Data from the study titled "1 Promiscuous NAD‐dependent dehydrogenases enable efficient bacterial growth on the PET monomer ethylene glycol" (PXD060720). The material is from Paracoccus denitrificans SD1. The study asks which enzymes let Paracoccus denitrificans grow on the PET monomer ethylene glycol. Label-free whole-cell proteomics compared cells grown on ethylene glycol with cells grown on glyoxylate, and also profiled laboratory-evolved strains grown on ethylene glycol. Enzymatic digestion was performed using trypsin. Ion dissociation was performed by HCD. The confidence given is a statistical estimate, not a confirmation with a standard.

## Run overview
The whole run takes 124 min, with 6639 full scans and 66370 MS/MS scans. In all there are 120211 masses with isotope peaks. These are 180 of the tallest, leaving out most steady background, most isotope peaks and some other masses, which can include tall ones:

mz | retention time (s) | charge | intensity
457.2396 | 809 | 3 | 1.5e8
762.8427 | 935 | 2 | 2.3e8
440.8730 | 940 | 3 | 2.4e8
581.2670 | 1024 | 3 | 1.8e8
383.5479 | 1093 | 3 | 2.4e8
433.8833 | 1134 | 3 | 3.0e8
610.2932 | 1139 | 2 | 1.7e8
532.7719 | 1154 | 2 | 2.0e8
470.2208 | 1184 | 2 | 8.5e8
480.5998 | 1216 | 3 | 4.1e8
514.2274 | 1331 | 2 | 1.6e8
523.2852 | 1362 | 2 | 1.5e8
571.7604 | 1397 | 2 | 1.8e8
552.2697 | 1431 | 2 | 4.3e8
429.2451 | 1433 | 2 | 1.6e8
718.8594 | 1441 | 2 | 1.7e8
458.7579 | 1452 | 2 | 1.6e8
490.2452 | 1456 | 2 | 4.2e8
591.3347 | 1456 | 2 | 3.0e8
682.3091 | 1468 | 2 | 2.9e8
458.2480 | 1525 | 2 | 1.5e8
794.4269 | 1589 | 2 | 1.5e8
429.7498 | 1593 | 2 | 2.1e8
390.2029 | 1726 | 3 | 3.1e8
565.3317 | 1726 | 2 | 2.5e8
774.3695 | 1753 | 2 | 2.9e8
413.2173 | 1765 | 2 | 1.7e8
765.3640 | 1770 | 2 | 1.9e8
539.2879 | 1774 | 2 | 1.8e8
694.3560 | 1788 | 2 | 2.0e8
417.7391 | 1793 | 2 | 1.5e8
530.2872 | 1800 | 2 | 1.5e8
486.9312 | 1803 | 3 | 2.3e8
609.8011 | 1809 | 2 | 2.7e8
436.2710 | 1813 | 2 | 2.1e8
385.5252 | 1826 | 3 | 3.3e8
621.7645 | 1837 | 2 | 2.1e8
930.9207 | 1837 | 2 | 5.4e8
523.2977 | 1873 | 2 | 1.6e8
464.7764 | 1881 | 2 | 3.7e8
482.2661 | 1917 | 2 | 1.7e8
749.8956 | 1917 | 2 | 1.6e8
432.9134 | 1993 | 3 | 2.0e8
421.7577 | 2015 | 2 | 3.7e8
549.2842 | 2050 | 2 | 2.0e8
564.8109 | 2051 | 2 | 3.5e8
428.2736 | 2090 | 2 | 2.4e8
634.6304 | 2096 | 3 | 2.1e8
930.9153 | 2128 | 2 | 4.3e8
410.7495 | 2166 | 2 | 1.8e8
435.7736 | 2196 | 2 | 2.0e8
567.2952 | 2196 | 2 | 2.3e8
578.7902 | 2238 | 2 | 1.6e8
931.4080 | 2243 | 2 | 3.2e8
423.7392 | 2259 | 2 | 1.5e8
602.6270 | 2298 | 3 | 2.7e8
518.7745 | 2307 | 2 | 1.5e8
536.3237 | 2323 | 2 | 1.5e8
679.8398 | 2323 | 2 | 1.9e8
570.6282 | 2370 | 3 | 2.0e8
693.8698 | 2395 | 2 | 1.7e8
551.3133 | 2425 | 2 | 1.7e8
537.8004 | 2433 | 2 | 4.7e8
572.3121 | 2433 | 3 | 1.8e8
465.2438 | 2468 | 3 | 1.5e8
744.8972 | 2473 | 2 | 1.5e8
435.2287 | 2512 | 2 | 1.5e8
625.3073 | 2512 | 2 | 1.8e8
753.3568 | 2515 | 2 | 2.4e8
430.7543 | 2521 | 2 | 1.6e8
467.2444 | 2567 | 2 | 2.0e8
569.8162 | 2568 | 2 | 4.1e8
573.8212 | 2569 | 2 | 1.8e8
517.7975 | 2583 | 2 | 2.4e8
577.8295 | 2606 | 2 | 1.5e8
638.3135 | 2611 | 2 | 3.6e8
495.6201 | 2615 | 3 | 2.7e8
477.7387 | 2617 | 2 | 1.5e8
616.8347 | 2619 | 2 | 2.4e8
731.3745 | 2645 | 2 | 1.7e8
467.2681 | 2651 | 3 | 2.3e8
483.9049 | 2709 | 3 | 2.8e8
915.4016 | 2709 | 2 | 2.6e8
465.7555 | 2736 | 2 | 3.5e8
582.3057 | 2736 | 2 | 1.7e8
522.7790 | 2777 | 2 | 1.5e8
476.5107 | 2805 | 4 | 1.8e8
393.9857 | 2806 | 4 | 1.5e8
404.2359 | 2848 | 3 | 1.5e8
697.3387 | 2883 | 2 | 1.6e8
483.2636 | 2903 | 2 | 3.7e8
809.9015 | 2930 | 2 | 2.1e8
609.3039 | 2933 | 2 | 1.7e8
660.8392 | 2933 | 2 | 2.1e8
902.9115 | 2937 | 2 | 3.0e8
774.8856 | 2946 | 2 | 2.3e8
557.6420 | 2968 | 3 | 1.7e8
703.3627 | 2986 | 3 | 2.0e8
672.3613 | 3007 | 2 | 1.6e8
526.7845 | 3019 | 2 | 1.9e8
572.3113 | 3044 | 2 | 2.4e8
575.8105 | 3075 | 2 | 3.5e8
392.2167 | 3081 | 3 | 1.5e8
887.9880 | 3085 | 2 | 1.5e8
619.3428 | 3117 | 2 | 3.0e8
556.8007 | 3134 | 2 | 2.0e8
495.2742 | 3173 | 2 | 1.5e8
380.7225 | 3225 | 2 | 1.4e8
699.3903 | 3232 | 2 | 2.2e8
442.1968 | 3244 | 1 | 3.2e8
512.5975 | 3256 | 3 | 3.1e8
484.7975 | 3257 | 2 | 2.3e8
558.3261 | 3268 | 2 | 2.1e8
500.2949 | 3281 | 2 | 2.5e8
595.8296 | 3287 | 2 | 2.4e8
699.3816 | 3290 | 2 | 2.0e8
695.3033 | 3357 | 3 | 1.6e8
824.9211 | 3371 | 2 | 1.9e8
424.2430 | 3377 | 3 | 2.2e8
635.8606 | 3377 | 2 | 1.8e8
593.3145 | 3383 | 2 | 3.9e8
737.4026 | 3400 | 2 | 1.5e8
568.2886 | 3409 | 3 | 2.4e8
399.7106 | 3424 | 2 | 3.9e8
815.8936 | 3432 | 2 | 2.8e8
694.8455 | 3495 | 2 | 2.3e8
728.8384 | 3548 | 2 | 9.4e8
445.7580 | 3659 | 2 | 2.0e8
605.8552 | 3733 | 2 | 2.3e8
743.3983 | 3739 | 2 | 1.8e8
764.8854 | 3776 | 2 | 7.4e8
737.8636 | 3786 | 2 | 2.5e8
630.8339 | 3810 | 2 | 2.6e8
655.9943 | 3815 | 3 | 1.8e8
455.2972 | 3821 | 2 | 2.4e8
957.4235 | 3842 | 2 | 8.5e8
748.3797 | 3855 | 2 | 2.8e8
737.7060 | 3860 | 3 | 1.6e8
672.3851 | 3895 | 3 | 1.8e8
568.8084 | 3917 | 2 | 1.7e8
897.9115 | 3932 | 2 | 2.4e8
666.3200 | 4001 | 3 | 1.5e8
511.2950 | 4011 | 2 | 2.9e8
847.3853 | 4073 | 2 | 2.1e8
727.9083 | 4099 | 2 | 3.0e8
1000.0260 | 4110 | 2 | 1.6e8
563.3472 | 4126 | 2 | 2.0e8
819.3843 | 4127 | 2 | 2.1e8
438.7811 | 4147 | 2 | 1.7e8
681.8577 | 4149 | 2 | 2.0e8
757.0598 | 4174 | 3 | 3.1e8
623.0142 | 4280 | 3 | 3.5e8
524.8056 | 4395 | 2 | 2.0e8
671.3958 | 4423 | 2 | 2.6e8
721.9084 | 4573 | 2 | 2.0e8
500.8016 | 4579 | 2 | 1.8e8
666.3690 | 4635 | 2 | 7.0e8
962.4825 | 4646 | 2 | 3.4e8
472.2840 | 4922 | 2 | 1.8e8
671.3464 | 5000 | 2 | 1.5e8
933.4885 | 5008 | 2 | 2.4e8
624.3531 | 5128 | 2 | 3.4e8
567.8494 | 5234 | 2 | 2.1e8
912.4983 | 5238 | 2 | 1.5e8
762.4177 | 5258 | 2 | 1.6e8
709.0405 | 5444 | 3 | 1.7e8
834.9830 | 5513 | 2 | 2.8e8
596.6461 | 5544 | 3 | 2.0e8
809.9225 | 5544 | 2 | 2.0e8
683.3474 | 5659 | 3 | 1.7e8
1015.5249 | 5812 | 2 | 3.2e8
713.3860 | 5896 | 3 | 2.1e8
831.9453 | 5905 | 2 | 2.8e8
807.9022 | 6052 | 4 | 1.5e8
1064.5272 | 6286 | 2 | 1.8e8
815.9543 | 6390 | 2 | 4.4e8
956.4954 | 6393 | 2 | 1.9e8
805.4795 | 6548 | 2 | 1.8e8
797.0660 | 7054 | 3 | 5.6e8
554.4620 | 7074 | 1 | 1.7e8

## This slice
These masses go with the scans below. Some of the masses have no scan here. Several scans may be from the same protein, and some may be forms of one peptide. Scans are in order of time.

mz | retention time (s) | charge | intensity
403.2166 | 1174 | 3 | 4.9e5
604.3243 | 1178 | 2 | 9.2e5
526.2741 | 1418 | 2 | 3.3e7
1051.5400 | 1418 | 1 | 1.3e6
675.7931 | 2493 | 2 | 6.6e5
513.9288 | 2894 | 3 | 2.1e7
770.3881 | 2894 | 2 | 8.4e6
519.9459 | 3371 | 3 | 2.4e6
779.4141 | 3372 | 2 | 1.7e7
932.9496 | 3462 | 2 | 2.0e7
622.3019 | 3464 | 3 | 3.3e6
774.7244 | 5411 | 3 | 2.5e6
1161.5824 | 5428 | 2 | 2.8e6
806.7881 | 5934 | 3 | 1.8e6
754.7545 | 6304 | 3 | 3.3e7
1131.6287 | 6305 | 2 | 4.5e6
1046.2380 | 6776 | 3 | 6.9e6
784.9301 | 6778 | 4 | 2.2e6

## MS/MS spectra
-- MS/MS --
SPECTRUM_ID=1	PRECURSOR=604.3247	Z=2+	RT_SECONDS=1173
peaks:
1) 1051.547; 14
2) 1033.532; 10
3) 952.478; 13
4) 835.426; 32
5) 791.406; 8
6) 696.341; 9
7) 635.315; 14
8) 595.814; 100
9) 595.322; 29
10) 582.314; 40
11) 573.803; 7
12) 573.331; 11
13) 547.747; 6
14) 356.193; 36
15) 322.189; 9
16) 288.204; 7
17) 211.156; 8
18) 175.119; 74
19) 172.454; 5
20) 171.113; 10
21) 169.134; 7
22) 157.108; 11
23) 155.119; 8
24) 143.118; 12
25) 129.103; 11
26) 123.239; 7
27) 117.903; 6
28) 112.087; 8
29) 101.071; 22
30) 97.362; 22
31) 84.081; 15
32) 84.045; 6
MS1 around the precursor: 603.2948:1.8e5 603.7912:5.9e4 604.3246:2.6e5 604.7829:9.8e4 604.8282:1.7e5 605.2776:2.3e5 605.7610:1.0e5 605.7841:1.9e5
First choice: RVSYEVTPTR
Est. probability: 99%
Could also be: none close
Protein: DNA-directed RNA polymerase subunit alpha (rpoA, A1B052)
Peaks accounted for: E-H2O immonium 84.045; R-NH3 immonium 112.087; y(1)-H2O 157.108; y(1) 175.119; y(3)-NH3 356.193; y(5) 573.331; precursor-H2O 2+ 595.322; precursor-NH3 2+ 595.814; b(5) 635.315; b(7) 835.426; y(8) 952.478; b(9) 1033.532; y(9) 1051.547

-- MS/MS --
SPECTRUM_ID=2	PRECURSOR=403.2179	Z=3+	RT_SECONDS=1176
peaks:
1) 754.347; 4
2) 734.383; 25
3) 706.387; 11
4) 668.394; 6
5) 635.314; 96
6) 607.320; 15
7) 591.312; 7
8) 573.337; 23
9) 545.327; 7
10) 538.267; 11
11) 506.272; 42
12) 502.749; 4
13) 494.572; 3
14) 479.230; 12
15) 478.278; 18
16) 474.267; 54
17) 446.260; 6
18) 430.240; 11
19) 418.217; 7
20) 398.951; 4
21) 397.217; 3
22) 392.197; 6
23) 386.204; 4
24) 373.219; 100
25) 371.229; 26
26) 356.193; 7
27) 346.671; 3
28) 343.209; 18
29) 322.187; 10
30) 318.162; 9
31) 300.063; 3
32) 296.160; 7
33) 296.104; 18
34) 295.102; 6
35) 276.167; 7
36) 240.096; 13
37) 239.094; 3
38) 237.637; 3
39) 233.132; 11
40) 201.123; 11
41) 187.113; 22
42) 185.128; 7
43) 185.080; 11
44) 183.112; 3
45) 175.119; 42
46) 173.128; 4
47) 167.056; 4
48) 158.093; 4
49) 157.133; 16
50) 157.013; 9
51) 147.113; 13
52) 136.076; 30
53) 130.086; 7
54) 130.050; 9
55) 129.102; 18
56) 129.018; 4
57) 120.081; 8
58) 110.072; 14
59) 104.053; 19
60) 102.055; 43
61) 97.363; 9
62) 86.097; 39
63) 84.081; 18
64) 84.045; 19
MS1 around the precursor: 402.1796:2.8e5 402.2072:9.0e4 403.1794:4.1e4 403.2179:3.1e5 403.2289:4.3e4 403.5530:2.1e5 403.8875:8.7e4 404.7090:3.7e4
Same neutral mass as scan 1, in a different charge state and at about the same time. Shared peaks include scan 1's b(5), y(1) and y(5).
First choice: RVSYEVTPTR
Est. probability: 99%
Could also be: none close
Protein: DNA-directed RNA polymerase subunit alpha (rpoA, A1B052)
Peaks accounted for: E-H2O immonium 84.045; E immonium 102.055; b(2)-NH3 2+ 120.081; Y immonium 136.076; y(1)-NH3 158.093; internal VT-CO 173.128; y(1) 175.119; internal VT-H2O 183.112; y(3) 2+ 187.113; internal VT 201.123; y(4) 2+ 237.637; y(2) 276.167; b(5) 2+ 318.162; b(3) 343.209; y(3)-NH3 356.193; y(3) 373.219; precursor-H2O 3+ 397.217; b(7) 2+ 418.217; y(4) 474.267; a(4) 478.278; b(4) 506.272; y(5) 573.337; a(5) 607.320; b(5) 635.314; a(6) 706.387; b(6) 734.383

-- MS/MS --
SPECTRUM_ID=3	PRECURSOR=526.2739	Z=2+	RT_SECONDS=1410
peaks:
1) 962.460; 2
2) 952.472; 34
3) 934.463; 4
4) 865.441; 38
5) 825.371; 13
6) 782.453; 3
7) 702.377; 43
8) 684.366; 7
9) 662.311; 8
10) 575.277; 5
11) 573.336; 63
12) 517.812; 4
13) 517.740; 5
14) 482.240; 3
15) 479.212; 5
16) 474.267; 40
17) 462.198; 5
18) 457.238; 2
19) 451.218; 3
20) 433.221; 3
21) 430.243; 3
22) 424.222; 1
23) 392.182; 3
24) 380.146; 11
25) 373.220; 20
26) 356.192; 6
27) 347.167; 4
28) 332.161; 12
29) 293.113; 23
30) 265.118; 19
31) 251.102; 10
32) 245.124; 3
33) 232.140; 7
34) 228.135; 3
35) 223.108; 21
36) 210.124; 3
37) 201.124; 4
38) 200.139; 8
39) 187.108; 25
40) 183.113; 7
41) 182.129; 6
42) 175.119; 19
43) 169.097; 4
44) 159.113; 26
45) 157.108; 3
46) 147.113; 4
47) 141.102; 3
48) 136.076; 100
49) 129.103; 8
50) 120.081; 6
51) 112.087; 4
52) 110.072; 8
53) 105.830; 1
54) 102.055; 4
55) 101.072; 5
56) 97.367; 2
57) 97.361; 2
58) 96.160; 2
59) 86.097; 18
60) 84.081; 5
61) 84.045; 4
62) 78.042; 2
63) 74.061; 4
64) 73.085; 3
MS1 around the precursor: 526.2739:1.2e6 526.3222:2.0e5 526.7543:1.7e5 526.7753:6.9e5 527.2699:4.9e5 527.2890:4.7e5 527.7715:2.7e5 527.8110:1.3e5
Relative to scan 2, the neutral mass is about 156.10 Da lighter. Shared peaks include scan 2's y(1), y(3), y(4) and y(5). Moved by the same mass: scan 2's b(3) to 187.108 (b(2) here), b(5) to 479.212 (b(4) here).
First choice: VSYEVTPTR
Est. probability: 99%
Could also be: none close
Protein: DNA-directed RNA polymerase subunit alpha (rpoA, A1B052)
Peaks accounted for: T immonium 74.061; E-H2O immonium 84.045; E immonium 102.055; R-NH3 immonium 112.087; Y immonium 136.076; y(1)-H2O 157.108; a(2) 159.113; b(2)-H2O 169.097; y(1) 175.119; internal VT-H2O 183.113; b(2) 187.108; internal VT 201.124; internal SY-CO 223.108; internal SY 251.102; internal YE-CO 265.118; internal YE 293.113; b(3)-H2O 332.161; y(3)-NH3 356.192; y(3) 373.220; internal SYE 380.146; internal YEV 392.182; y(7)-H2O 2+ 424.222; y(7) 2+ 433.221; a(4) 451.218; y(4)-NH3 457.238; y(4) 474.267; b(4) 479.212; y(5) 573.336; y(6)-H2O 684.366; y(6) 702.377; y(7) 865.441; y(8)-H2O 934.463; y(8) 952.472

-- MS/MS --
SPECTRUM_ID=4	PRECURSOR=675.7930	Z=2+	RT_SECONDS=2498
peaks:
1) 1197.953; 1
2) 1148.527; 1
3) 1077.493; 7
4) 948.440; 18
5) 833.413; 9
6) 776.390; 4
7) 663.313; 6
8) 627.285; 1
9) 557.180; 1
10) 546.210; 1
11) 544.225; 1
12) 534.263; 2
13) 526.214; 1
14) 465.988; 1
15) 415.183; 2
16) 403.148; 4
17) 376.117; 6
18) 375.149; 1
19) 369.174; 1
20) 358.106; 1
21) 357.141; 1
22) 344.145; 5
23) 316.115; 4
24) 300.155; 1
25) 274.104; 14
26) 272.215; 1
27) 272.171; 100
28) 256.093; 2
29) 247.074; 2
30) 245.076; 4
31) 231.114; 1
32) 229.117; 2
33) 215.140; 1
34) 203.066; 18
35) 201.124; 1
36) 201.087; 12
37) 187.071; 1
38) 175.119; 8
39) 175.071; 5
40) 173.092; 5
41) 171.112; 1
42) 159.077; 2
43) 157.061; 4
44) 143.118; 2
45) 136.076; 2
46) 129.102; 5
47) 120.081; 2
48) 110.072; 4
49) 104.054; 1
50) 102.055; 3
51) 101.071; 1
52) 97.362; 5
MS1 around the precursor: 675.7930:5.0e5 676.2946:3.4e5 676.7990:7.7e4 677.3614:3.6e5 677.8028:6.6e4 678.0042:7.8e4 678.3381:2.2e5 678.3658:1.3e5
First choice: SDAEDGLEFDPR
Est. probability: 99%
Could also be: none close
Protein: DNA-directed RNA polymerase subunit alpha (rpoA, A1B052)
Peaks accounted for: E immonium 102.055; F immonium 120.081; internal GL-CO 143.118; internal DA-CO 159.077; internal GL 171.112; internal AE-CO 173.092; a(2) 175.071; y(1) 175.119; internal DA 187.071; internal AE 201.087; b(2) 203.066; internal ED 245.076; b(3)-H2O 256.093; y(2) 272.171; b(3) 274.104; internal GLE 300.155; internal DAE 316.115; a(4) 375.149; b(4) 403.148; internal EDGL 415.183; y(4) 534.263; b(6)-H2O 557.180; y(5) 663.313; y(6) 776.390; y(7) 833.413; y(8) 948.440; y(9) 1077.493; y(10) 1148.527

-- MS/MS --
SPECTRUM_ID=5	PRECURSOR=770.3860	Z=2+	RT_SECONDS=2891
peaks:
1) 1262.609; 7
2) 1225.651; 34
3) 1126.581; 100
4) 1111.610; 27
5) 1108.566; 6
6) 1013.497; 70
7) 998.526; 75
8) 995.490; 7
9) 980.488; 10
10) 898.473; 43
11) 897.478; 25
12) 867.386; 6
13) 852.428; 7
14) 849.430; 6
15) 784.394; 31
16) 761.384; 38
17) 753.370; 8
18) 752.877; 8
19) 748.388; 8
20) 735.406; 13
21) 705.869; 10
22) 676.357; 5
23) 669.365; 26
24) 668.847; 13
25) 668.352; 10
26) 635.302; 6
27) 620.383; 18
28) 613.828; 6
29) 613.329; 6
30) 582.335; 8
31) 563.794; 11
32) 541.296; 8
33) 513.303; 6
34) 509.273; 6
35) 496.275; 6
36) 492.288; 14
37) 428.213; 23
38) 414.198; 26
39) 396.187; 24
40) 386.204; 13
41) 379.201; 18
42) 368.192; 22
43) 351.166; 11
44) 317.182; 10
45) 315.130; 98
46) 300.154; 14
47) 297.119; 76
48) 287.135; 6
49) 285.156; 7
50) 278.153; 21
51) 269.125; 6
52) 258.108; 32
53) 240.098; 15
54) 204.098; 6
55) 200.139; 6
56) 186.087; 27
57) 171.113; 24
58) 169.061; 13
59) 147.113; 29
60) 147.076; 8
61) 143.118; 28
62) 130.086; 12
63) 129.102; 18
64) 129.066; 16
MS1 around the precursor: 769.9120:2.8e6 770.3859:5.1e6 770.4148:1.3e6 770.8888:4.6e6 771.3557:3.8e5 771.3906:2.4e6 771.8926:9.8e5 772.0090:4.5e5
First choice: EGQVLDYDKLTMK
Est. probability: 99%
Could also be: none close
Protein: DNA-directed RNA polymerase subunit alpha (rpoA, A1B052)
Peaks accounted for: y(1)-H2O 129.102; y(1)-NH3 130.086; y(1) 147.113; b(2)-H2O 169.061; internal GQ 186.087; y(2) 278.153; internal GQV 285.156; a(3) 287.135; b(3)-H2O 297.119; b(3) 315.130; y(3) 379.201; a(4) 386.204; b(4)-H2O 396.187; b(4) 414.198; y(4) 492.288; b(5)-H2O 509.273; y(9) 2+ 563.794; y(10) 2+ 613.329; y(10) 2+ isotope 613.828; y(5) 620.383; y(11)-H2O 2+ 668.352; y(11)-NH3 2+ 668.847; y(12) 2+ 705.869; y(6) 735.406; precursor-H2O 2+ 761.384; y(7) 898.473; y(8)-H2O 995.490; y(8) 1013.497; y(9)-H2O 1108.566; y(9) 1126.581; y(10) 1225.651
Apparently also in the isolation window: GIEQITLDSGAGHLK (2+), giving b(2) 171.113; b(3) 300.154; b(4) 428.213; b(5) 541.296; y(6) 582.335; y(7) 669.365; y(8) 784.394; y(9) 897.478; y(10) 998.526; y(11) 1111.610

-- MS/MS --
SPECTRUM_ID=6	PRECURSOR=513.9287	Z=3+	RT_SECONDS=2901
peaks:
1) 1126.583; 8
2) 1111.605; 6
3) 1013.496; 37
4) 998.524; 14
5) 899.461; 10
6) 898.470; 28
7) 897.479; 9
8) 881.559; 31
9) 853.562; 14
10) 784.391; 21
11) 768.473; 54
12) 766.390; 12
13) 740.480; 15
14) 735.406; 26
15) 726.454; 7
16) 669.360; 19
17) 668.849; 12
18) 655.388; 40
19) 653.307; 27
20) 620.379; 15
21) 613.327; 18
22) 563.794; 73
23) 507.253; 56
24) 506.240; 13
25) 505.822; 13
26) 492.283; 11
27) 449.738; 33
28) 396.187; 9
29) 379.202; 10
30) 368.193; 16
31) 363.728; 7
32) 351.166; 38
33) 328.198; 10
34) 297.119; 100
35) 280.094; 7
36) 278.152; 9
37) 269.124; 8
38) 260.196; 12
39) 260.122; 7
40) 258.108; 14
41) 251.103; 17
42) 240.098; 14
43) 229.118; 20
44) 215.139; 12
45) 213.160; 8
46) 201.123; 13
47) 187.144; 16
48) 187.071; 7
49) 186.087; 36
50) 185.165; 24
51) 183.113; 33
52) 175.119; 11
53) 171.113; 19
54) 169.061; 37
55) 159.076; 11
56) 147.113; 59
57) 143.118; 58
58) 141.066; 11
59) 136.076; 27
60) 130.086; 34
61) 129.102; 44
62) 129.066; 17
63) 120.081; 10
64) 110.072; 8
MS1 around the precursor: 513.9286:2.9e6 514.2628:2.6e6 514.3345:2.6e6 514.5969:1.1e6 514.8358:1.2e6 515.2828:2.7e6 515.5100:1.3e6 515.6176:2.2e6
The same neutral mass as scan 5, in a different charge state and at about the same time. Recurring here: that scan's y(4), y(5), y(6), y(7), y(8), y(9), y(9) 2+ and y(10) 2+.
First choice: EGQVLDYDKLTMK
Est. probability: 99%
Could also be: none close
Protein: DNA-directed RNA polymerase subunit alpha (rpoA, A1B052)
Peaks accounted for: y(1)-H2O 129.102; y(1)-NH3 130.086; Y immonium 136.076; y(1) 147.113; a(2) 159.076; b(2)-H2O 169.061; internal VL-CO 185.165; internal GQ 186.087; b(2) 187.071; internal LT-CO 187.144; internal LD-CO 201.123; internal VL 213.160; internal LT 215.139; internal LD 229.118; y(2) 278.152; b(3)-H2O 297.119; y(3) 379.202; b(4)-H2O 396.187; y(7) 2+ 449.738; y(4) 492.283; y(8) 2+ 507.253; y(9) 2+ 563.794; y(10) 2+ 613.327; y(5) 620.379; y(11)-NH3 2+ 668.849; y(6) 735.406; y(7) 898.470; y(8) 1013.496; y(9) 1126.583
Apparently also in the isolation window: GIEQITLDSGAGHLK (3+), giving b(2) 171.113; y(2) 260.196; y(8) 784.391; y(9) 897.479; y(10) 998.524; y(11) 1111.605

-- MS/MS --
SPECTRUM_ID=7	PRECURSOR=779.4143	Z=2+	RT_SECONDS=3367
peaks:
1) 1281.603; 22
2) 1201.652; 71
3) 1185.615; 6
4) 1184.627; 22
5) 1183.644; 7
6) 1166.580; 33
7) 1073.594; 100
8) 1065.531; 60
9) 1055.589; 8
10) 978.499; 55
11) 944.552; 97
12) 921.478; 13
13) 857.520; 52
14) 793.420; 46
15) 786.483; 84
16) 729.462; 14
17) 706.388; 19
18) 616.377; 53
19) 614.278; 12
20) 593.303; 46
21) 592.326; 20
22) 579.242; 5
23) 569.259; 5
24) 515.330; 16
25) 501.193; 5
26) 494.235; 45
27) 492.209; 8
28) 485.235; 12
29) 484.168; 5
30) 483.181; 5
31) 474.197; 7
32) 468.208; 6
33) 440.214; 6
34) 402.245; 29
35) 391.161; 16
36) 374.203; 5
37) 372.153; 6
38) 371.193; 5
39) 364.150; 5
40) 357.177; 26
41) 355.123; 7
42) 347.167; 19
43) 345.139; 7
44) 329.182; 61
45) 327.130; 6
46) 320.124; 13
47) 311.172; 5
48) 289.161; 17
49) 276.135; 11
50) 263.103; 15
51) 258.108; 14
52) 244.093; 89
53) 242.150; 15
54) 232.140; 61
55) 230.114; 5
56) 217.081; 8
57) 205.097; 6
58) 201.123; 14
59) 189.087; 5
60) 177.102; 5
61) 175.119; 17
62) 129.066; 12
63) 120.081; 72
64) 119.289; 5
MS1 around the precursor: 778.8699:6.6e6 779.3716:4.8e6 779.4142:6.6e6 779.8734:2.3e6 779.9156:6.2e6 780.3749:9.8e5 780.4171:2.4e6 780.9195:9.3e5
First choice: AGDIQESAGITILNR
Est. probability: 99%
Could also be: none close
Protein: DNA-directed RNA polymerase subunit alpha (rpoA, A1B052)
Peaks accounted for: b(2) 129.066; y(1) 175.119; internal ES-CO 189.087; internal ES 217.081; internal QE-CO 230.114; internal IQ 242.150; b(3) 244.093; internal QE 258.108; y(2) 289.161; internal QES-H2O 327.130; a(4) 329.182; internal QES 345.139; b(4) 357.177; internal IQE 371.193; y(3) 402.245; b(5)-NH3 468.208; b(5) 485.235; y(4) 515.330; y(11)-H2O 2+ 592.326; b(6) 614.278; y(5) 616.377; y(6) 729.462; y(7) 786.483; y(8) 857.520; y(9) 944.552; y(10)-H2O 1055.589; y(10) 1073.594; y(11)-H2O 1183.644; y(11)-NH3 1184.627; y(11) 1201.652
Apparently also in the isolation window: AGFDTSGQSIVFDGR (2+), giving y(2) 232.140; b(3) 276.135; y(3) 347.167; b(4) 391.161; b(5) 492.209; y(4) 494.235; b(6) 579.242; y(5) 593.303; y(6) 706.388; y(7) 793.420; y(8) 921.478; y(9) 978.499; y(10) 1065.531; y(11) 1166.580; y(12) 1281.603

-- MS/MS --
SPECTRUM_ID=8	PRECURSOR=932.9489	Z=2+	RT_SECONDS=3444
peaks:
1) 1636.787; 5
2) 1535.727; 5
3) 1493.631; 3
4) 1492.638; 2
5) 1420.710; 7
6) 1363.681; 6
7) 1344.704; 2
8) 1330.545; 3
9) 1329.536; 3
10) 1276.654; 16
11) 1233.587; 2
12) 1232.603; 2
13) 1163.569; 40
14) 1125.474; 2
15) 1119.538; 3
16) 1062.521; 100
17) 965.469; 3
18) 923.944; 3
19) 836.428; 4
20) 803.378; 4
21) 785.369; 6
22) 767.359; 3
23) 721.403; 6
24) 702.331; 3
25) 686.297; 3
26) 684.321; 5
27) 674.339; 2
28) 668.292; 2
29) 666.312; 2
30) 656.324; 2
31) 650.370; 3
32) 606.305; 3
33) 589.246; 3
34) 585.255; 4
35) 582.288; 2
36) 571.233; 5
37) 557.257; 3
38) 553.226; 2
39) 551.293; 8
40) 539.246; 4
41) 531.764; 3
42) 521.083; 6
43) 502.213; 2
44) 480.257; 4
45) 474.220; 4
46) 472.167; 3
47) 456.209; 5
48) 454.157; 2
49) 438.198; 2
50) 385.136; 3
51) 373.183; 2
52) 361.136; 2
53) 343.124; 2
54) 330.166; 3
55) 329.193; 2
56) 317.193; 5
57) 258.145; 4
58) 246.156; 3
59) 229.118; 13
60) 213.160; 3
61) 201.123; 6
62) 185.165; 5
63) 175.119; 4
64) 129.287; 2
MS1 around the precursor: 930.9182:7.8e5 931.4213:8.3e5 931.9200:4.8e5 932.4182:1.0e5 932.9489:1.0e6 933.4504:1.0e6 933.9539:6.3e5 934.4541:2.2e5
First choice: VETDGSLTPEDAVAYAAR
Est. probability: 99%
Could also be: none close
Protein: DNA-directed RNA polymerase subunit alpha (rpoA, A1B052)
Peaks accounted for: y(1) 175.119; a(2) 201.123; b(2) 229.118; y(2) 246.156; internal GSL 258.145; y(3) 317.193; b(3) 330.166; internal TDGS 361.136; a(5) 474.220; y(4) 480.257; b(5) 502.213; y(10) 2+ 531.764; y(5) 551.293; b(6)-H2O 571.233; y(11) 2+ 582.288; b(6) 589.246; a(7) 674.339; b(7)-H2O 684.321; b(7) 702.331; y(7) 721.403; b(8)-H2O 785.369; b(8) 803.378; y(8) 836.428; precursor-H2O 2+ 923.944; y(9) 965.469; y(10) 1062.521; y(11) 1163.569; y(12) 1276.654; y(13) 1363.681; y(14) 1420.710; y(15) 1535.727; y(16) 1636.787

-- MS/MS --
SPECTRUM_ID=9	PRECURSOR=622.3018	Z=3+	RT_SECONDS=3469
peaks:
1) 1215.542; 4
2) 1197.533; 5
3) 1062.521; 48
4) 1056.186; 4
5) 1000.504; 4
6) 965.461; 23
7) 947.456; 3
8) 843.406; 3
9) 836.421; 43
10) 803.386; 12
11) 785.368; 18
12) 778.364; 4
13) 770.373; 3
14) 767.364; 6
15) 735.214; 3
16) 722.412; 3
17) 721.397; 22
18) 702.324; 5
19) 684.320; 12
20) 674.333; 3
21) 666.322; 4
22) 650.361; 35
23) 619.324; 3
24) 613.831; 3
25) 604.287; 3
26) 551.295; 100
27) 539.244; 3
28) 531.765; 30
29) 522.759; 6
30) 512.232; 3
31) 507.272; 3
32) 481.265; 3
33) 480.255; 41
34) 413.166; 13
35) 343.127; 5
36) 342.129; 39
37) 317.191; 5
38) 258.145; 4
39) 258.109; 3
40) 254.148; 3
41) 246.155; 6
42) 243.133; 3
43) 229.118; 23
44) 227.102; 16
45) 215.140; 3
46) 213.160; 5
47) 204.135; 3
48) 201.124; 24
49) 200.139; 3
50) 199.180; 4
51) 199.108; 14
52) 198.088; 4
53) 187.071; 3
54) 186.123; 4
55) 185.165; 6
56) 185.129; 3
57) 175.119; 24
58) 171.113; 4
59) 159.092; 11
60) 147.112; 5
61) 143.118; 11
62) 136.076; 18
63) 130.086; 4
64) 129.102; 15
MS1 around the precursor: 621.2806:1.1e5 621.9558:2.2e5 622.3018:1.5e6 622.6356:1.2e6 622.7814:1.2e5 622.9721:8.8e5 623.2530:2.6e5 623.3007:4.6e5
The same neutral mass as scan 8, at another charge and at about the same time. Recurring here: scan 8's y(3), y(4), y(5), y(7), y(8), y(9), y(10) and y(10) 2+.
First choice: VETDGSLTPEDAVAYAAR
Est. probability: 99%
Could also be: none close
Protein: DNA-directed RNA polymerase subunit alpha (rpoA, A1B052)
Peaks accounted for: Y immonium 136.076; internal AV-CO 143.118; internal AV 171.113; y(1) 175.119; internal DA 187.071; internal TP 199.108; a(2) 201.124; internal LT 215.140; internal PE 227.102; b(2) 229.118; y(2) 246.155; internal GSL 258.145; y(3) 317.191; internal PED 342.129; internal PEDA 413.166; y(4) 480.255; internal PEDAV 512.232; y(10)-H2O 2+ 522.759; y(10) 2+ 531.765; y(5) 551.295; y(6) 650.361; a(7) 674.333; b(7)-H2O 684.320; b(7) 702.324; y(7) 721.397; b(8)-H2O 785.368; b(8) 803.386; y(8) 836.421; y(9)-H2O 947.456; y(9) 965.461; y(10) 1062.521; b(12)-H2O 1197.533; b(12) 1215.542

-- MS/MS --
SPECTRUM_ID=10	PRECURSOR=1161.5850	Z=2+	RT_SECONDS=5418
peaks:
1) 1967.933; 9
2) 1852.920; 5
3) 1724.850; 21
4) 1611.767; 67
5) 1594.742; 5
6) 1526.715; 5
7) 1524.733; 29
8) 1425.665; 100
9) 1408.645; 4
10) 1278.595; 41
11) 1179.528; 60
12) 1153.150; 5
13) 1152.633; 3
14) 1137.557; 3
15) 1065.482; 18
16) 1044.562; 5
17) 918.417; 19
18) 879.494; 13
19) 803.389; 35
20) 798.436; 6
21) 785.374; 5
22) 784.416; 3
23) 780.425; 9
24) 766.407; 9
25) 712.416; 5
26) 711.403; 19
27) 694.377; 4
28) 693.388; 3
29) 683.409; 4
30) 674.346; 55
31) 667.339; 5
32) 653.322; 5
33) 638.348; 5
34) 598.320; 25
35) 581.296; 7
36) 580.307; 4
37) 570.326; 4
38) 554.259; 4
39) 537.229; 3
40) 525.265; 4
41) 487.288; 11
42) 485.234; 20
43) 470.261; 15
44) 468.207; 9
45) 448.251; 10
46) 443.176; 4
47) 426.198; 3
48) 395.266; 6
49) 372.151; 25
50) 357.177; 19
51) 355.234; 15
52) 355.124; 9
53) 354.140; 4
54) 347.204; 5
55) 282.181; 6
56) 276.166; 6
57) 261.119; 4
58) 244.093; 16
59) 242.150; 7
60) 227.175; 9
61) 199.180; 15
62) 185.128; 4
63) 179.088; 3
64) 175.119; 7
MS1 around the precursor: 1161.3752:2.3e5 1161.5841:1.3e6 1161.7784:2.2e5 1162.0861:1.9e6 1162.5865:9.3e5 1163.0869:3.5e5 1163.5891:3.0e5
First choice: IIQDQLSVFVNFDEPETATR
Est. probability: 99%
Could also be: none close
Protein: DNA-directed RNA polymerase subunit alpha (rpoA, A1B052)
Peaks accounted for: y(1) 175.119; a(2) 199.180; b(2) 227.175; internal IQ 242.150; internal QD 244.093; y(2) 276.166; y(3) 347.204; b(3) 355.234; internal IQD 357.177; internal QDQ 372.151; y(4) 448.251; b(4) 470.261; internal IQDQ 485.234; a(5) 570.326; b(5)-H2O 580.307; b(5)-NH3 581.296; b(5) 598.320; y(6) 674.346; a(6) 683.409; b(6)-H2O 693.388; b(6)-NH3 694.377; b(6) 711.403; b(7)-H2O 780.425; y(7)-H2O 785.374; b(7) 798.436; y(7) 803.389; b(8)-H2O 879.494; y(8) 918.417; b(9) 1044.562; y(9) 1065.482; y(10) 1179.528; y(11) 1278.595; y(12)-NH3 1408.645; y(12) 1425.665; y(13) 1524.733; y(14)-NH3 1594.742; y(14) 1611.767; y(15) 1724.850; y(16) 1852.920; y(17) 1967.933

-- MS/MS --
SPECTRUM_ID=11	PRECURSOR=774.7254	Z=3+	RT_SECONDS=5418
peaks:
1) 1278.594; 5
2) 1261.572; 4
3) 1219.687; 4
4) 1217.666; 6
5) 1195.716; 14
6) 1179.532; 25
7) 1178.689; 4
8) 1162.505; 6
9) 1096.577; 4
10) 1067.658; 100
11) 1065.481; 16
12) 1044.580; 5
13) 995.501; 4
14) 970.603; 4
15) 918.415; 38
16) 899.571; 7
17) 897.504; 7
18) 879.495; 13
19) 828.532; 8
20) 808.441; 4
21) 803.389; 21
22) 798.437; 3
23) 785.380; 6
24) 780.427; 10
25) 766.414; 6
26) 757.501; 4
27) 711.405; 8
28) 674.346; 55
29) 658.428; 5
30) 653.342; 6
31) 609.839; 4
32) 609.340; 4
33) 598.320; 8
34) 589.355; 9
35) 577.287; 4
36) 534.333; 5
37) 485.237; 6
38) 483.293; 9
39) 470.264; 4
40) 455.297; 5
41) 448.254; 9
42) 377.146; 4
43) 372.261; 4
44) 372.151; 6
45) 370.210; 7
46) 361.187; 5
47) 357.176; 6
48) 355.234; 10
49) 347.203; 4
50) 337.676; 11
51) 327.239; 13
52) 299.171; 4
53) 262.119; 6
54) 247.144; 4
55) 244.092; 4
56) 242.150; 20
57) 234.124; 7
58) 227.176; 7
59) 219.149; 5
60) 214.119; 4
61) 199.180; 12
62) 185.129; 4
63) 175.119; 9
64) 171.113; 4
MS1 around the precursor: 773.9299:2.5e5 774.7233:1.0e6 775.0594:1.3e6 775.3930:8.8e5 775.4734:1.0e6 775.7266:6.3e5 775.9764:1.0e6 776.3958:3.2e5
The same neutral mass as scan 10, at another charge and at about the same time. Shared peaks include scan 10's y(3), y(4), y(6), y(7), y(8), y(9), y(10) and y(11).
First choice: IIQDQLSVFVNFDEPETATR
Est. probability: 99%
Could also be: none close
Protein: DNA-directed RNA polymerase subunit alpha (rpoA, A1B052)
Peaks accounted for: y(1) 175.119; a(2) 199.180; internal VN 214.119; internal VF-CO 219.149; b(2) 227.176; internal NF-CO 234.124; internal QD 244.092; internal VF 247.144; internal NF 262.119; a(3) 327.239; y(6) 2+ 337.676; y(3) 347.203; b(3) 355.234; internal IQD 357.176; internal FVN 361.187; internal QDQ 372.151; internal NFD 377.146; y(4) 448.254; b(4) 470.264; internal IQDQ 485.237; b(5) 598.320; y(6) 674.346; b(6) 711.405; b(7)-H2O 780.427; y(7)-H2O 785.380; b(7) 798.437; y(7) 803.389; b(8)-H2O 879.495; b(8) 897.504; y(8) 918.415; b(9) 1044.580; y(9) 1065.481; y(10)-NH3 1162.505; y(10) 1179.532; y(11)-NH3 1261.572; y(11) 1278.594
Apparently also in the isolation window: LAGLQPAAAVLVATVR (2+), giving b(2) 185.129; b(3) 242.150; b(5) 483.293; y(6) 658.428; y(8) 828.532; y(9) 899.571; y(10) 970.603; y(11) 1067.658; y(12) 1195.716

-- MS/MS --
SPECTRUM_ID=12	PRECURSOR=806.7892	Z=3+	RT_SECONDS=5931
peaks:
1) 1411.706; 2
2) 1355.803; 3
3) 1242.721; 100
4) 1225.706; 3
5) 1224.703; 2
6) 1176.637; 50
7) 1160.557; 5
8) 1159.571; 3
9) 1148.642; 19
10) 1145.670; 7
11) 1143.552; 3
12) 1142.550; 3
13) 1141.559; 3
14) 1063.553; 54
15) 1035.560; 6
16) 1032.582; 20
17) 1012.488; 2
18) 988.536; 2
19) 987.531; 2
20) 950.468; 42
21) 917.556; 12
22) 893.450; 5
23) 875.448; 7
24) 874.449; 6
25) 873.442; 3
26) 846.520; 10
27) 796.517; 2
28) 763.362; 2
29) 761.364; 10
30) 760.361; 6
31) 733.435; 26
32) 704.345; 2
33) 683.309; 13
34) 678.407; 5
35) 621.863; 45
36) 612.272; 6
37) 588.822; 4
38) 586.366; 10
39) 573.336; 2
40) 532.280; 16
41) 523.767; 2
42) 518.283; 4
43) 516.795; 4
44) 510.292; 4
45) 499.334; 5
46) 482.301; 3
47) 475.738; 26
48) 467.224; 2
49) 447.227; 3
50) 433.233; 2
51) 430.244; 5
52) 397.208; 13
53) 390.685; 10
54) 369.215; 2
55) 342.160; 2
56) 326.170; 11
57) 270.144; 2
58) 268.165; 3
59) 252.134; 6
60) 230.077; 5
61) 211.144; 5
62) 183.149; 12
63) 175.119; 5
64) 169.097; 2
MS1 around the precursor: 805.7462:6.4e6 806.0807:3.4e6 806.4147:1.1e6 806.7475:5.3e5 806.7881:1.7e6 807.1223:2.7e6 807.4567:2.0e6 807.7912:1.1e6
First choice: NRPEDAPIGLIPIDAIFSPVKR
Est. probability: 99%
Could also be: none close
Protein: DNA-directed RNA polymerase subunit alpha (rpoA, A1B052)
Peaks accounted for: internal AP 169.097; y(1) 175.119; internal PI-CO 183.149; internal PI 211.144; internal PIG 268.165; internal PID 326.170; b(6) 2+ 342.160; b(7) 2+ 390.685; internal DAPI 397.208; b(8) 2+ 447.227; b(9)-NH3 2+ 467.224; b(9) 2+ 475.738; y(4) 499.334; internal PIDAI 510.292; y(9) 2+ 516.795; b(10)-NH3 2+ 523.767; b(10) 2+ 532.280; y(10) 2+ 573.336; y(5) 586.366; b(11) 2+ 588.822; b(5) 612.272; y(11) 2+ 621.863; y(12) 2+ 678.407; b(6) 683.309; y(6) 733.435; y(7) 846.520; b(8) 893.450; y(8) 917.556; b(9) 950.468; y(9) 1032.582; a(10) 1035.560; b(10) 1063.553; y(10) 1145.670; a(11) 1148.642; b(11) 1176.637; y(11)-H2O 1224.703; y(11) 1242.721; y(12) 1355.803

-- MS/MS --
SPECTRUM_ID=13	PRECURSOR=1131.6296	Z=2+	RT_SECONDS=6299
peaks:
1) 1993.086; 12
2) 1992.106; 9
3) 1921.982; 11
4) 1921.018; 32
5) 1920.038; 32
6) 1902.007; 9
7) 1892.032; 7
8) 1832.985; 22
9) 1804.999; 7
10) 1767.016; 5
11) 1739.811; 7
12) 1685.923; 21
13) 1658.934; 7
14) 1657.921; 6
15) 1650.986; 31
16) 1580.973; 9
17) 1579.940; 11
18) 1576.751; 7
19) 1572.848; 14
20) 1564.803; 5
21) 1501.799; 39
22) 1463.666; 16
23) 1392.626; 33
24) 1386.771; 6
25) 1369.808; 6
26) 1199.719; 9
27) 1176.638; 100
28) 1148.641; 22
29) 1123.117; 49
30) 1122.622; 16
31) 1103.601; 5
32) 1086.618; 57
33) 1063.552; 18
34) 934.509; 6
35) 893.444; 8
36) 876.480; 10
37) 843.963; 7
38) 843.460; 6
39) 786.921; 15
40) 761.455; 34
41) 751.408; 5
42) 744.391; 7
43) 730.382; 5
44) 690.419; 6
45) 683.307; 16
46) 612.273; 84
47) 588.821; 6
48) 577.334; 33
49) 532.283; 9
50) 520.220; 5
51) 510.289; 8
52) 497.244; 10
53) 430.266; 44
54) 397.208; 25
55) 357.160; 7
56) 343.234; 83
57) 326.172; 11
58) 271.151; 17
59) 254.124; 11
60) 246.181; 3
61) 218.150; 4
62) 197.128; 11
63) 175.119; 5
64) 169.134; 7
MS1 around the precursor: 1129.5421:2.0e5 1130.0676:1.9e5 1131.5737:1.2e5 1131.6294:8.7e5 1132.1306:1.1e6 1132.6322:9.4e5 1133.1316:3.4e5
Against scan 12, this peptide measures about 156.10 Da lighter. Shared peaks include scan 12's b(5), b(6), b(8), b(10), b(10) 2+, b(11) and b(11) 2+. Moved by the same mass: that scan's y(4) to 343.234 (y(3) here), y(5) to 430.266 (y(4) here), y(6) to 577.334 (y(5) here), y(7) to 690.419 (y(6) here), y(8) to 761.455 (y(7) here).
First choice: NRPEDAPIGLIPIDAIFSPVK
Est. probability: 99%
Could also be: none close
Protein: DNA-directed RNA polymerase subunit alpha (rpoA, A1B052)
Peaks accounted for: internal PV-CO 169.134; internal PV 197.128; y(2) 246.181; b(2)-NH3 254.124; b(2) 271.151; internal PID 326.172; y(3) 343.234; internal DAPI 397.208; y(4) 430.266; b(4) 497.244; internal PIDAI 510.289; b(10) 2+ 532.283; y(5) 577.334; b(11) 2+ 588.821; b(5) 612.273; b(6) 683.307; y(6) 690.419; b(14) 2+ 751.408; y(7) 761.455; b(15) 2+ 786.921; b(16) 2+ 843.460; b(16) 2+ isotope 843.963; y(8) 876.480; b(8) 893.444; b(10) 1063.552; y(10) 1086.618; precursor-H2O 2+ 1122.622; precursor-NH3 2+ 1123.117; a(11) 1148.641; b(11) 1176.638; y(13) 1369.808; b(13) 1386.771; b(14) 1501.799; b(15) 1572.848; y(15) 1579.940; y(16) 1650.986; a(16) 1657.921; a(16) isotope 1658.934; b(16) 1685.923; a(17) 1804.999; b(17) 1832.985; b(18)-H2O 1902.007; y(19) 1992.106

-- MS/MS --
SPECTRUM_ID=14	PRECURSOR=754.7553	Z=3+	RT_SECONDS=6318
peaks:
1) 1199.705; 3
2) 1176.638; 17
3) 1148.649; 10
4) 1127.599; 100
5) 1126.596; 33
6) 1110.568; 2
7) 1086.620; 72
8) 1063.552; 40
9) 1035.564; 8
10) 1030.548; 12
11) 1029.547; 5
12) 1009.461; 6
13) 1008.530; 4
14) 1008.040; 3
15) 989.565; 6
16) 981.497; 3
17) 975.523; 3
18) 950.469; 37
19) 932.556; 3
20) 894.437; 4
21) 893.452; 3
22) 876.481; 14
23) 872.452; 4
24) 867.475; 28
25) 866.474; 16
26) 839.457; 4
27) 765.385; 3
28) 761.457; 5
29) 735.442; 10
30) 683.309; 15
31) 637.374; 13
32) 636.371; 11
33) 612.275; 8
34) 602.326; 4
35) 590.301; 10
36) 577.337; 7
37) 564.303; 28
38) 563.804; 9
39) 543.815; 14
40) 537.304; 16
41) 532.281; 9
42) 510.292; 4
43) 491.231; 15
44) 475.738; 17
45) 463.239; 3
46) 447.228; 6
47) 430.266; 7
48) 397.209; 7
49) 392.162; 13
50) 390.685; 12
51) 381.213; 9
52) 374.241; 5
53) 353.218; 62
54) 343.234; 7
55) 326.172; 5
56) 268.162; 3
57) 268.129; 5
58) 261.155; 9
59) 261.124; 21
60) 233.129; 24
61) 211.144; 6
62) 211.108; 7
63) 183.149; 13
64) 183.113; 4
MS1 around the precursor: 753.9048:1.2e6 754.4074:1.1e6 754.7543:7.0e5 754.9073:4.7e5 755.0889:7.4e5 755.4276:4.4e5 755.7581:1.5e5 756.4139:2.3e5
The same neutral mass as scan 13, at another charge and at about the same time. Recurring here: that scan's b(10) 2+, b(11), y(3), y(4), y(5), y(7), y(8) and y(10).
First choice: NRPEDAPIGLIPIDAIFSPVK
Est. probability: 99%
Could also be: none close
Protein: DNA-directed RNA polymerase subunit alpha (rpoA, A1B052)
Peaks accounted for: internal PID 326.172; y(3) 343.234; b(7) 2+ 390.685; internal DAPI 397.209; y(4) 430.266; b(8) 2+ 447.228; b(9) 2+ 475.738; internal PIDAI 510.292; b(10) 2+ 532.281; y(10) 2+ 543.815; y(5) 577.337; b(5) 612.275; b(6) 683.309; y(7) 761.457; y(8) 876.481; b(8) 893.452; b(9) 950.469; y(9) 989.565; a(10) 1035.564; b(10) 1063.552; y(10) 1086.620; a(11) 1148.649; b(11) 1176.638; y(11) 1199.705

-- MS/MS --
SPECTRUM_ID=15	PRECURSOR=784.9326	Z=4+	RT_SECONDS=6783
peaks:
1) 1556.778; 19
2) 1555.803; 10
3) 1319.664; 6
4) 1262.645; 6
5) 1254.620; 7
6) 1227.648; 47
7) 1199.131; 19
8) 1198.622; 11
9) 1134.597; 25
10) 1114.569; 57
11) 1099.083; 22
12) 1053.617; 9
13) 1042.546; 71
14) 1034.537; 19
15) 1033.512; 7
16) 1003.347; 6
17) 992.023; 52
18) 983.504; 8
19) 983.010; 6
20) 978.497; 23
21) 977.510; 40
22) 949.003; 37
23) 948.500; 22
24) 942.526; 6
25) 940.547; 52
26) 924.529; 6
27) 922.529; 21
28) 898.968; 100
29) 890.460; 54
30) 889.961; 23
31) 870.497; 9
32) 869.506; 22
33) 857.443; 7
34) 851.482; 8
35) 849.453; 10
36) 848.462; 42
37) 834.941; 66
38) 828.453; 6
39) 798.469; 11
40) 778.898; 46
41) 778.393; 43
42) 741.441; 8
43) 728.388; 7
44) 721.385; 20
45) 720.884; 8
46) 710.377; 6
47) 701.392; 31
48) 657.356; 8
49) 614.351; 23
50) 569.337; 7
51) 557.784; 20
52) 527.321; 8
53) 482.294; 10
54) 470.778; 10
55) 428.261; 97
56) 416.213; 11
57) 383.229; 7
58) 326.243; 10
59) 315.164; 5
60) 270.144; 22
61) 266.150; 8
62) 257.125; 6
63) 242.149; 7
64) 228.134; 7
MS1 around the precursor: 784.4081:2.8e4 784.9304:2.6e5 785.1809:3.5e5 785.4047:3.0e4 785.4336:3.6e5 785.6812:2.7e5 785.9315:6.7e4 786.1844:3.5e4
First choice: VLLSSLQGAAITSVQIDNVLHEFSSVPGVR
Est. probability: 99%
Could also be: none close
Protein: DNA-directed RNA polymerase subunit alpha (rpoA, A1B052)
Peaks accounted for: internal VQ 228.134; internal LQ 242.149; internal QGA 257.125; internal SVQ 315.164; b(3) 326.243; internal SSLQ 416.213; y(4) 428.261; b(5)-H2O 482.294; y(5) 527.321; y(10) 2+ 557.784; y(6) 614.351; y(7) 701.392; y(13) 2+ 720.884; b(7) 741.441; y(14) 2+ 778.393; y(14) 2+ isotope 778.898; b(8) 798.469; y(15) 2+ 834.941; y(8) 848.462; b(9)-H2O 851.482; b(9) 869.506; y(16)-H2O 2+ 889.961; y(16)-NH3 2+ 890.460; y(16) 2+ 898.968; b(10)-H2O 922.529; b(10) 940.547; y(17) 2+ 948.500; y(17) 2+ isotope 949.003; y(9) 977.510; y(18)-H2O 2+ 983.010; y(18)-NH3 2+ 983.504; y(18) 2+ 992.023; y(19) 2+ 1042.546; b(11) 1053.617; y(20) 2+ 1099.083; y(10) 1114.569; y(21) 2+ 1134.597; y(23) 2+ 1198.622; y(23) 2+ isotope 1199.131; y(11) 1227.648; y(24) 2+ 1262.645; y(14) 1555.803

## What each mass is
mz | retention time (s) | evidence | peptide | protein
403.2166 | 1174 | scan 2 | RVSYEVTPTR | rpoA
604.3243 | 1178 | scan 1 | RVSYEVTPTR | rpoA
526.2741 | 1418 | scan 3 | VSYEVTPTR | rpoA
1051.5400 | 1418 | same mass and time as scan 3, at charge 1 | VSYEVTPTR | rpoA
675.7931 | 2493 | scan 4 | SDAEDGLEFDPR | rpoA
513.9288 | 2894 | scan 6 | EGQVLDYDKLTMK | rpoA
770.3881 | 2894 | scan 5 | EGQVLDYDKLTMK | rpoA
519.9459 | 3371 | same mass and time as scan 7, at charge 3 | AGDIQESAGITILNR | rpoA
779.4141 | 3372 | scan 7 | AGDIQESAGITILNR | rpoA
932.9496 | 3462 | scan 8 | VETDGSLTPEDAVAYAAR | rpoA
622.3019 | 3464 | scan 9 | VETDGSLTPEDAVAYAAR | rpoA
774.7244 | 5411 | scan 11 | IIQDQLSVFVNFDEPETATR | rpoA
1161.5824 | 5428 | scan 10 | IIQDQLSVFVNFDEPETATR | rpoA
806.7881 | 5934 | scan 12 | NRPEDAPIGLIPIDAIFSPVKR | rpoA
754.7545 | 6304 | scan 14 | NRPEDAPIGLIPIDAIFSPVK | rpoA
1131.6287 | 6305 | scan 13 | NRPEDAPIGLIPIDAIFSPVK | rpoA
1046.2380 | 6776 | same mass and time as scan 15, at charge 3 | VLLSSLQGAAITSVQIDNVLHEFSSVPGVR | rpoA
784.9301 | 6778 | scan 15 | VLLSSLQGAAITSVQIDNVLHEFSSVPGVR | rpoA

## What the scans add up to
- Scans 1, 2, 3, 4, 5, 6, 7, 8, 9, 10, 11, 12, 13, 14 and 15: 10 peptides of DNA-directed RNA polymerase subunit alpha (rpoA, A1B052). These scans cover residues 49-78, 115-129 and 160-253 of its 338 residues.